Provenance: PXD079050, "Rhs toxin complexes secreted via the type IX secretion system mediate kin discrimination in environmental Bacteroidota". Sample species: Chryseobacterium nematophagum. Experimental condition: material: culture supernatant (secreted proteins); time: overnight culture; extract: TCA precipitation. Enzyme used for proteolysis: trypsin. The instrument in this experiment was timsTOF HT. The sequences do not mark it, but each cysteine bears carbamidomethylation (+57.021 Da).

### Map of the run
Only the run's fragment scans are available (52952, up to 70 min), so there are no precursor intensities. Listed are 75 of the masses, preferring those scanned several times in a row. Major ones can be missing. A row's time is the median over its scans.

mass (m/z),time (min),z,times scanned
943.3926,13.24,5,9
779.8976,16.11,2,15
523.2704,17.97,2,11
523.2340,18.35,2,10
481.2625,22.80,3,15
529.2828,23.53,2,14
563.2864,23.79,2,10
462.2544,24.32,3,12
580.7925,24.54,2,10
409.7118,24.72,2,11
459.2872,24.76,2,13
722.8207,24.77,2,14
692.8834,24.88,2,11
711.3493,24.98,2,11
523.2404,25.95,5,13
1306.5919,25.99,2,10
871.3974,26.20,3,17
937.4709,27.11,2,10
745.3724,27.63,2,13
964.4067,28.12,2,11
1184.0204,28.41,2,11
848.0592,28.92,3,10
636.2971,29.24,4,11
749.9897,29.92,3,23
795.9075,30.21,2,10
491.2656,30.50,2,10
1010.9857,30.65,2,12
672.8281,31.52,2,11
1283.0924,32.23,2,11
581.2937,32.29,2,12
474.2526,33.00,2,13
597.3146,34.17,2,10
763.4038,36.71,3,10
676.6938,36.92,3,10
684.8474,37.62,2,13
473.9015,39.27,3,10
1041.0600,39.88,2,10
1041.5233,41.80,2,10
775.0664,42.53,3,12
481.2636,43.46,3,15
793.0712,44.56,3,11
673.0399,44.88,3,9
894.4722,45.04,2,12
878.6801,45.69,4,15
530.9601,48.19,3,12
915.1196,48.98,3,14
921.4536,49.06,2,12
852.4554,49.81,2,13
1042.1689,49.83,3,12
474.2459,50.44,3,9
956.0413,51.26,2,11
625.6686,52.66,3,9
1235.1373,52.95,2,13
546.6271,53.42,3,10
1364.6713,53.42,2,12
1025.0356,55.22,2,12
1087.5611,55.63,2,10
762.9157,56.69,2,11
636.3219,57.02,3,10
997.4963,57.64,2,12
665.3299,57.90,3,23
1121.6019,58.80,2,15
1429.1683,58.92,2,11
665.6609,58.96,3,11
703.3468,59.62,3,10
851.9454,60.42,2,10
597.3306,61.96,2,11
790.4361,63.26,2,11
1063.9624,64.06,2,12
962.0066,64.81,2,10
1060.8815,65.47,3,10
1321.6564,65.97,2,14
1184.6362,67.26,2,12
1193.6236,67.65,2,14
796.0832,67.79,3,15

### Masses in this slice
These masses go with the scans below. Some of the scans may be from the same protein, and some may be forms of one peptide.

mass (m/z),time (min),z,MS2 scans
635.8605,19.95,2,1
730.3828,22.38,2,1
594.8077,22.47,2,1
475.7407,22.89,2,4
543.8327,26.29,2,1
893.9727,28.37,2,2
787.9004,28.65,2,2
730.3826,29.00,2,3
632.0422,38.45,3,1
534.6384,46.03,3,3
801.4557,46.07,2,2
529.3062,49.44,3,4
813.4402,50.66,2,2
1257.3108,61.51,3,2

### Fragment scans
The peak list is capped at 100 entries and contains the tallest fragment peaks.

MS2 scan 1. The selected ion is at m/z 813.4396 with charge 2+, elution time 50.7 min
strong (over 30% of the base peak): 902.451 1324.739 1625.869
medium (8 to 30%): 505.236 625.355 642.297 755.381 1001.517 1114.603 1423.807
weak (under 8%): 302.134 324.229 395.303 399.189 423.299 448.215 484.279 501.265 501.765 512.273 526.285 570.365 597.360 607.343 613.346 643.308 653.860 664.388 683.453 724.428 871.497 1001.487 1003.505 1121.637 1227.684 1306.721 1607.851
Candidate sequences:
  SDVPLIVFLHGSGER, probability 99%
Protein: Phospholipase (D1632_13000, A0A3M7LAG9)
Peak assignments:
448.215	y4
505.236	y5
642.297	y6
755.381	y7
902.451	y8
1001.517	y9
501.265	y9++
1114.603	y10
1227.684	y11
1324.739	y12
1423.807	y13
302.134	b3
399.189	b4
512.273	b5
625.355	b6
724.428	b7
871.497	b8
1121.637	b10
1306.721	y12-H2O
607.343	b6-H2O
484.279	a5
597.360	a6
1625.869	precursor
324.229	PLI internal
423.299	VPLI internal
570.365	PLIVF internal
683.453	PLIVFL internal
501.765	y9++ 13C

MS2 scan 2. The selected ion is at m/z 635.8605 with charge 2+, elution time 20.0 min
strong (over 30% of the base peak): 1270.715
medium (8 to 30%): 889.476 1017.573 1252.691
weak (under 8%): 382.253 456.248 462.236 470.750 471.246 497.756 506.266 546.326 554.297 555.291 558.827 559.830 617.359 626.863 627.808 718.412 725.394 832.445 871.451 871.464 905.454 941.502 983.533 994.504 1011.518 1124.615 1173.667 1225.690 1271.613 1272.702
Candidate sequences:
  PGVKGNTATNALK, probability 99%
Protein: Elongation factor P (efp, A0A3M7TFM6)
Peak assignments:
546.326	y5
617.359	y6
718.412	y7
832.445	y8
889.476	y9
1017.573	y10
558.827	y11++
1173.667	y12
725.394	b8
470.750	b10++
1011.518	b11
506.266	b11++
1124.615	b12
871.464	y9-H2O
462.236	b10-NH3++
994.504	b11-NH3
497.756	b11-NH3++
554.297	b12-NH3++
983.533	a11
626.863	precursor-H2O++
1270.715	precursor

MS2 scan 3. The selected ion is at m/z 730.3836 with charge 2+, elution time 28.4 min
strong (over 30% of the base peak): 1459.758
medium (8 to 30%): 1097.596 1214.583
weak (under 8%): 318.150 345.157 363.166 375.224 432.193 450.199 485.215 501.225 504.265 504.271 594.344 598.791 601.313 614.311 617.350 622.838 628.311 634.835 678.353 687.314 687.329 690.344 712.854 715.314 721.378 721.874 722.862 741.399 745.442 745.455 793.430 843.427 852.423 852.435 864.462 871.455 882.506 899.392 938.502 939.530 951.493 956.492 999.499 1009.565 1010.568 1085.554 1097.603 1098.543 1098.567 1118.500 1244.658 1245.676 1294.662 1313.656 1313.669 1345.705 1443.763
Candidate sequences:
  NTFSAGHKIEEVK, probability 99%
Protein: Elongation factor P (efp, A0A3M7TFM6)
Peak assignments:
375.224	y3
504.265	y4
617.350	y5
745.442	y6
882.506	y7
939.530	y8
1010.568	y9
1097.596	y10
1244.658	y11
622.838	y11++
1345.705	y12
363.166	b3
450.199	b4
715.314	b7
843.427	b8
956.492	b9
1085.554	b10
1214.583	b11
1313.656	b12
614.311	y11-NH3++
345.157	b3-H2O
432.193	b4-H2O
938.502	b9-H2O
598.791	b11-H2O++
721.378	precursor-H2O++
721.874	precursor-NH3++
1459.758	precursor

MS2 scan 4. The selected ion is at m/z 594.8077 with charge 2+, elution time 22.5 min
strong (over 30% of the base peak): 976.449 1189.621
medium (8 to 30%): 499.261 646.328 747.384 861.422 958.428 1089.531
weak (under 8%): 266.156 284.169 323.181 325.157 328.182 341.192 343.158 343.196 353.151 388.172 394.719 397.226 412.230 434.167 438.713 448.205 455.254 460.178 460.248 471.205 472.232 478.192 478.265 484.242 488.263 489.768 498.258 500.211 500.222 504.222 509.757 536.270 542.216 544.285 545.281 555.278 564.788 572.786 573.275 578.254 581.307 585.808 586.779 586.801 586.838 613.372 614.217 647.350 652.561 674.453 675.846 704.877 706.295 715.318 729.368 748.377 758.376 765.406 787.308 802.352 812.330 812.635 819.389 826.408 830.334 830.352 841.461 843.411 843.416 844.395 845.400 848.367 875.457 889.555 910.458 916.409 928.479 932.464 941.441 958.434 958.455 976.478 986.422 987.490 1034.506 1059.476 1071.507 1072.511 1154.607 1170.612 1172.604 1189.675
Candidate sequences:
  VIDNTFSAGHK, probability 99%
Protein: Elongation factor P (efp, A0A3M7TFM6)
Peak assignments:
284.169	y2
341.192	y3
412.230	y4
499.261	y5
646.328	y6
747.384	y7
861.422	y8
976.449	y9
1089.531	y10
328.182	b3
323.181	y3-H2O
729.368	y7-H2O
843.411	y8-H2O
844.395	y8-NH3
958.434	y9-H2O
1071.507	y10-H2O
1072.511	y10-NH3
536.270	y10-H2O++
343.158	IDN internal
478.192	DNTF internal

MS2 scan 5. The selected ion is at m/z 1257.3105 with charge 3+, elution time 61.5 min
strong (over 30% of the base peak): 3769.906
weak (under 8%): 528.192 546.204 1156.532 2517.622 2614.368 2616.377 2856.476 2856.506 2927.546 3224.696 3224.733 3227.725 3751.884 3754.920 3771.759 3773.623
Candidate sequences:
  EADETPLSAELPQSVYLDIIEADPGVKGNTATNALK, probability 60%
Protein: Elongation factor P (efp, A0A3M7TFM6), if the peptide is right
Peak assignments:
2614.368	y25
2856.506	y27
2927.546	y28
3224.696	y31
546.204	b5
1156.532	b11
528.192	b5-H2O
3769.906	precursor

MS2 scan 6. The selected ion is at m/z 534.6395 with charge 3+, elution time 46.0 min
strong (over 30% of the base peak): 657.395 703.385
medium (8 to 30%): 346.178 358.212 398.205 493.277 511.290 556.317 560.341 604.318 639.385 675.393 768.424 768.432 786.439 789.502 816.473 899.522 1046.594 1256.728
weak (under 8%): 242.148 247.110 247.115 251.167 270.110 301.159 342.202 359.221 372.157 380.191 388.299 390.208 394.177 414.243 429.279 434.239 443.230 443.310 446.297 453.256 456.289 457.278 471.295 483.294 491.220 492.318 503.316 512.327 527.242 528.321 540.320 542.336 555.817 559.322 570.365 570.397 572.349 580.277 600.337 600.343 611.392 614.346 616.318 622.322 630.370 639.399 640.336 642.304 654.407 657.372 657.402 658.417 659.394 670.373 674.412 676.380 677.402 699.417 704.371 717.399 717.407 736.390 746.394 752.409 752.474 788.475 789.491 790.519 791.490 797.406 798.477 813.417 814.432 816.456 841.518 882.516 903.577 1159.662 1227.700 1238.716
Candidate sequences:
  VM(ox)VPLFIEPGDKIK, probability 99%
Protein: Elongation factor P (efp, A0A3M7TFM6)
Peak assignments:
388.299	y3
503.316	y4
560.341	y5
657.395	y6
786.439	y7
899.522	y8
1046.594	y9
1159.662	y10
1256.728	y11
247.110	b2
346.178	b3
443.230	b4
556.317	b5
703.385	b6
816.473	b7
542.336	y5-H2O
639.385	y6-H2O
768.424	y7-H2O
1238.716	y11-H2O
492.318	b5-CH4SO
752.474	b7-CH4SO
528.321	a5
675.393	a6
788.475	a7
270.110	PGD internal
358.212	PLF internal
398.205	PGDK internal
457.278	VPLF internal
471.295	PLFI internal
511.290	PGDKI internal
600.337	PLFIE internal

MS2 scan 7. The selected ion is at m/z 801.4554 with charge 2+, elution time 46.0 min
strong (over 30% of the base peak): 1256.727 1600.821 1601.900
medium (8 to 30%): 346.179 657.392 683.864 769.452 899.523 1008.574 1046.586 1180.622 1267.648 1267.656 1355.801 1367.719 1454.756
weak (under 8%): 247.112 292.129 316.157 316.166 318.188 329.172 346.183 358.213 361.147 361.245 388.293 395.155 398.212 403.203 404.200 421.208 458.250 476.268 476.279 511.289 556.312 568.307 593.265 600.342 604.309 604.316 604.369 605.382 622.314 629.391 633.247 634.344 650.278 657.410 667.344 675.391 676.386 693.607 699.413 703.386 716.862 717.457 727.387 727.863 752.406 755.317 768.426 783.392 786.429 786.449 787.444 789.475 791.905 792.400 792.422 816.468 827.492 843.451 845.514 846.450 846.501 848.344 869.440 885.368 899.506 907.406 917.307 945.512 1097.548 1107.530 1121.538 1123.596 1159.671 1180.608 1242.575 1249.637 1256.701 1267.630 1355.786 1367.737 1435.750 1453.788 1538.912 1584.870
The same neutral mass as scan 6, at another charge and at about the same time. The peaks in common include that scan's b7, y3, y6, y7, y8, y9, y10 and y11.
Candidate sequences:
  VM(ox)VPLFIEPGDKIK, probability 99%
Protein: Elongation factor P (efp, A0A3M7TFM6)
Peak assignments:
388.293	y3
657.392	y6
786.429	y7
899.523	y8
1046.586	y9
1159.671	y10
1256.727	y11
1355.786	y12
247.112	b2
346.179	b3
556.312	b5
703.386	b6
816.468	b7
945.512	b8
768.426	y7-H2O
318.188	a3
675.391	a6
769.452	precursor-CH4SO++
1601.900	precursor
358.213	PLF internal
511.289	PGDKI internal
600.342	PLFIE internal

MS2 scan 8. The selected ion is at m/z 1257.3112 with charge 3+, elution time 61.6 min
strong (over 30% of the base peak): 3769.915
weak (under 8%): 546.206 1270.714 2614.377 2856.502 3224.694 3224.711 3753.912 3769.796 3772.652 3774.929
Candidate sequences:
  EADETPLSAELPQSVYLDIIEADPGVKGNTATNALK, probability 60%
Protein: Elongation factor P (efp, A0A3M7TFM6), if the peptide is right
Peak assignments:
1270.714	y13
2614.377	y25
2856.502	y27
3224.711	y31
546.206	b5
3769.915	precursor

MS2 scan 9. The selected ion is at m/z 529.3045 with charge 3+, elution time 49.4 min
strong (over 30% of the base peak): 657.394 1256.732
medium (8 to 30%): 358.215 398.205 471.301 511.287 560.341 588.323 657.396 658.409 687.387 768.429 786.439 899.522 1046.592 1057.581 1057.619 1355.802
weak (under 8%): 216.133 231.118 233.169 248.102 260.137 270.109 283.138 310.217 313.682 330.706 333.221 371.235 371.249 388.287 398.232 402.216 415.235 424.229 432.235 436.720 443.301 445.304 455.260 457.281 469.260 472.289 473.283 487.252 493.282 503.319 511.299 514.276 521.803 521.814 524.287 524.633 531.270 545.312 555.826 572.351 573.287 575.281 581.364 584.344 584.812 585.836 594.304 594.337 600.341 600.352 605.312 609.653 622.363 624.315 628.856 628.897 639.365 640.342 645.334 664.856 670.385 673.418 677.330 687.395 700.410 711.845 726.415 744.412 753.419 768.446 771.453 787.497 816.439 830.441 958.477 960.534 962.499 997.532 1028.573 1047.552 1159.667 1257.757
Against scan 7, this peptide measures about 16.00 Da lighter. Shared peaks include that scan's y3, y6, y7, y8, y9, y10, y11 and y12. Shifted by that mass: scan 7's b6 to 687.387.
Candidate sequences:
  VMVPLFIEPGDKIK, probability 99%
Protein: Elongation factor P (efp, A0A3M7TFM6)
Peak assignments:
388.287	y3
503.319	y4
560.341	y5
657.394	y6
786.439	y7
899.522	y8
1046.592	y9
1159.667	y10
1256.732	y11
628.856	y11++
1355.802	y12
231.118	b2
687.387	b6
768.429	y7-H2O
1028.573	y9-H2O
270.109	PGD internal
358.215	PLF internal
398.205	PGDK internal
457.281	VPLF internal
471.301	PLFI internal
511.287	PGDKI internal
600.341	PLFIE internal

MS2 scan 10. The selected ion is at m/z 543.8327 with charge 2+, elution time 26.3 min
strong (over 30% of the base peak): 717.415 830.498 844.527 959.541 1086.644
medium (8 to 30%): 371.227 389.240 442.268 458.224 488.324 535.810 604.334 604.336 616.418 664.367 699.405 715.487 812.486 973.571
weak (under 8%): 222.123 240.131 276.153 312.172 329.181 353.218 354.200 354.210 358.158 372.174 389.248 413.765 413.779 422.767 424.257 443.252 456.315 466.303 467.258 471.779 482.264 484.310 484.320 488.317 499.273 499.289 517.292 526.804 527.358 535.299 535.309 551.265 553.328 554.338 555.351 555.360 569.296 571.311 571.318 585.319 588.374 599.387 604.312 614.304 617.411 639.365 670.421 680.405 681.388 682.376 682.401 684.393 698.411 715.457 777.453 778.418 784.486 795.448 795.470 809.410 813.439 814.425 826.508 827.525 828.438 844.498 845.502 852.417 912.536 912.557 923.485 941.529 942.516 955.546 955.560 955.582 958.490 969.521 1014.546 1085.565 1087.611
Candidate sequences:
  IEEVKVITR, probability 99%
Protein: Elongation factor P (efp, A0A3M7TFM6)
Peak assignments:
389.248	y3
488.317	y4
616.418	y5
715.487	y6
844.527	y7
422.767	y7++
973.571	y8
372.174	b3
698.411	b6
912.536	b8
599.387	y5-NH3
826.508	y7-H2O
413.765	y7-H2O++
955.560	y8-H2O
680.405	b6-H2O
681.388	b6-NH3
535.309	precursor-NH3++
Likely co-fragmented peptide: KEIISQLEK/2 at m/z 544.33, with b3 371.227, y3 389.240, y5 604.334, b6 699.405, y6 717.415, b7 812.486, y7 830.498, b8 941.529, y8 959.541

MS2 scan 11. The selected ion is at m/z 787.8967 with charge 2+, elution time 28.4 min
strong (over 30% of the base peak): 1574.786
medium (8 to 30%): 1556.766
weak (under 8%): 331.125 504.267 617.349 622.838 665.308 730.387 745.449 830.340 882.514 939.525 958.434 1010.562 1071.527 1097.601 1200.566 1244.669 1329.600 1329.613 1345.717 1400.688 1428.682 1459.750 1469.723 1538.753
Against scan 3, the neutral mass is about 115.03 Da heavier. The peaks in common include that scan's y6, y7, y8, y9, y10, y11, y11++ and y12. Moved by the same mass: scan 3's b7 to 830.340 (b8 here), b8 to 958.434 (b9 here), b9 to 1071.527 (b10 here), b10 to 1200.566 (b11 here), b11 to 1329.613 (b12 here).
Candidate sequences:
  DNTFSAGHKIEEVK, probability 99%
Protein: Elongation factor P (efp, A0A3M7TFM6)
Peak assignments:
504.267	y4
617.349	y5
745.449	y6
882.514	y7
939.525	y8
1010.562	y9
1097.601	y10
1244.669	y11
622.838	y11++
1345.717	y12
1459.750	y13
730.387	y13++
331.125	b3
830.340	b8
958.434	b9
1071.527	b10
1200.566	b11
1329.613	b12
665.308	b12++
1428.682	b13
1400.688	a13
1574.786	precursor

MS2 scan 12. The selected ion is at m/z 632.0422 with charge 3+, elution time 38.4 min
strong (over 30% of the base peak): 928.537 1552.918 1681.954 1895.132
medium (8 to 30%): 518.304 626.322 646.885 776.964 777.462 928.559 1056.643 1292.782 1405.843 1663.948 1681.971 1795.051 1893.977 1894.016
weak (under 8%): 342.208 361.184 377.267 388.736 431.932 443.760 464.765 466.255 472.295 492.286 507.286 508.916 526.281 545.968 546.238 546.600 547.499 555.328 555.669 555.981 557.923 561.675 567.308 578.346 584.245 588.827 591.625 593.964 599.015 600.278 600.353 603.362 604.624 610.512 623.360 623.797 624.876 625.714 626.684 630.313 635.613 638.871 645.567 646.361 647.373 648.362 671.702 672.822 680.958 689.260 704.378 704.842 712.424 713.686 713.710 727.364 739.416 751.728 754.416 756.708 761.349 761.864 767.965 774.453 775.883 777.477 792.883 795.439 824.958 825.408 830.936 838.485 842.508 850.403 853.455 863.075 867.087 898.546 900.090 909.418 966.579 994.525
Candidate sequences:
  VIEFLHVKPGKGPAFVR, probability 99%
Protein: Elongation factor P (efp, A0A3M7TFM6)
Peak assignments:
492.286	y4
646.361	y6
774.453	y7
928.537	y9
464.765	y9++
1056.643	y10
578.346	y11++
1292.782	y12
646.885	y12++
1405.843	y13
1552.918	y14
776.964	y14++
1681.954	y15
1795.051	y16
599.015	y16+++
342.208	b3
739.416	b6
838.485	b7
966.579	b8
624.876	b11++
1663.948	y15-H2O
777.462	y14++ 13C

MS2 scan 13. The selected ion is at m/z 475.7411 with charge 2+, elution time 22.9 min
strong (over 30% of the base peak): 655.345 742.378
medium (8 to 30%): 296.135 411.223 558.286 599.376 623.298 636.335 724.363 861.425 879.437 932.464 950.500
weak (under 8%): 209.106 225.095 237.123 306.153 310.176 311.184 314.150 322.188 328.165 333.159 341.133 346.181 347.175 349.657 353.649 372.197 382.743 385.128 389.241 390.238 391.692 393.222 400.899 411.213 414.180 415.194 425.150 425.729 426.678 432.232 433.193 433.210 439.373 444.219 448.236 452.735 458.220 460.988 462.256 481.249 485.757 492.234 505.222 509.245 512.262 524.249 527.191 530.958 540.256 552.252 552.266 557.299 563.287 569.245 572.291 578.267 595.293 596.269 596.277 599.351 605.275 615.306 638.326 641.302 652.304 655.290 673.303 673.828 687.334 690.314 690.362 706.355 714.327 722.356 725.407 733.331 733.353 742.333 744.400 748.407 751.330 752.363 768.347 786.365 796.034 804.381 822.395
Candidate sequences:
  AHSPFTYK, probability 99%
Protein: Phospholipase (D1632_13000, A0A3M7LAG9)
Peak assignments:
310.176	y2
411.223	y3
558.286	y4
655.345	y5
742.378	y6
879.437	y7
209.106	b2
296.135	b3
540.256	b5
641.302	b6
724.363	y6-H2O
861.425	y7-H2O
623.298	b6-H2O
786.365	b7-H2O
512.262	a5
433.210	SPFT internal

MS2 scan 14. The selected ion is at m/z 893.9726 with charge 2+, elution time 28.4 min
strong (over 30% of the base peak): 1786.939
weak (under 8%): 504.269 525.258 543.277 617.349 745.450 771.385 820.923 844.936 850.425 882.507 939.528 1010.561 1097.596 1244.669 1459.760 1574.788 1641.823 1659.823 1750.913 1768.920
Relative to scan 11, the neutral mass is about 212.15 Da heavier. Recurring here: scan 11's y5, y6, y7, y8, y9, y10, y11 and y13. Moved by the same mass, divided by the ion's charge: scan 11's b3 to 543.277 (b5 here), b12++ to 771.385 (b14++ here).
Candidate sequences:
  VIDNTFSAGHKIEEVK, probability 99%
Protein: Elongation factor P (efp, A0A3M7TFM6)
Peak assignments:
504.269	y4
617.349	y5
745.450	y6
882.507	y7
939.528	y8
1010.561	y9
1097.596	y10
1244.669	y11
1459.760	y13
1574.788	y14
543.277	b5
771.385	b14++
820.923	b15++
1786.939	precursor

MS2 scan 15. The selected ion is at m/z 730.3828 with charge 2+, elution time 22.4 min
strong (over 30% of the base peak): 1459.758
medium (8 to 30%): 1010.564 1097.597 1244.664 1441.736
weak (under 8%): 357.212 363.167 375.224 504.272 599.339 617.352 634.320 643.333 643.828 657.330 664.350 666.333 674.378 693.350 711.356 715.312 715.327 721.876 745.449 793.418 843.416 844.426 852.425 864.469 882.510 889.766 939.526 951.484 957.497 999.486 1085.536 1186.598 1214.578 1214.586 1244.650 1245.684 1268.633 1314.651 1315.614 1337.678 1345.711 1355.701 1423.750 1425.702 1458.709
The same precursor as scan 3, but 6 min earlier. Shared peaks include scan 3's y5, y6, y7, y8, y9, y10, y11 and y12.
Candidate sequences:
  NTFSAGHKIEEVK, probability 99%
Protein: Elongation factor P (efp, A0A3M7TFM6)
Peak assignments:
375.224	y3
504.272	y4
617.352	y5
745.449	y6
882.510	y7
939.526	y8
1010.564	y9
1097.597	y10
1244.664	y11
1345.711	y12
363.167	b3
715.312	b7
843.416	b8
1085.536	b10
1214.578	b11
657.330	b12++
357.212	y3-H2O
599.339	y5-H2O
664.350	y12-H2O++
721.876	precursor-NH3++
1459.758	precursor

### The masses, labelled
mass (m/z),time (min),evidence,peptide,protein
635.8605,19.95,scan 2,PGVKGNTATNALK,efp
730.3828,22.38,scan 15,NTFSAGHKIEEVK,efp
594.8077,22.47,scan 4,VIDNTFSAGHK,efp
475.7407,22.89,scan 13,AHSPFTYK,Phospholipase (A0A3M7LAG9)
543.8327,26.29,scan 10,IEEVKVITR,efp
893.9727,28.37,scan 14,VIDNTFSAGHKIEEVK,efp
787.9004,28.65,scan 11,DNTFSAGHKIEEVK,efp
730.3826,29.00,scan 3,NTFSAGHKIEEVK,efp
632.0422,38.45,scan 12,VIEFLHVKPGKGPAFVR,efp
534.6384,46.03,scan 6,VM(ox)VPLFIEPGDKIK,efp
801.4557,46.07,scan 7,VM(ox)VPLFIEPGDKIK,efp
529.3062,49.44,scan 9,VMVPLFIEPGDKIK,efp
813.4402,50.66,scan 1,SDVPLIVFLHGSGER,Phospholipase (A0A3M7LAG9)
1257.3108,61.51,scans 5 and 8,EADETPLSAELPQSVYLDIIEADPGVKGNTATNALK (uncertain),"efp, if the peptide is right"

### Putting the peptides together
- Scans 1 and 13: 2 peptides of Phospholipase (D1632_13000, A0A3M7LAG9). These scans cover residues 50-64 and 73-80 of its 235 residues.
- Scans 2, 3, 4, 6, 7, 9, 10, 11, 12, 14 and 15: 8 peptides of Elongation factor P (efp, A0A3M7TFM6). These scans cover residues 22-38, 49-68, 139-151 and 161-174 of its 188 residues. Scans 5 and 8 may belong here too.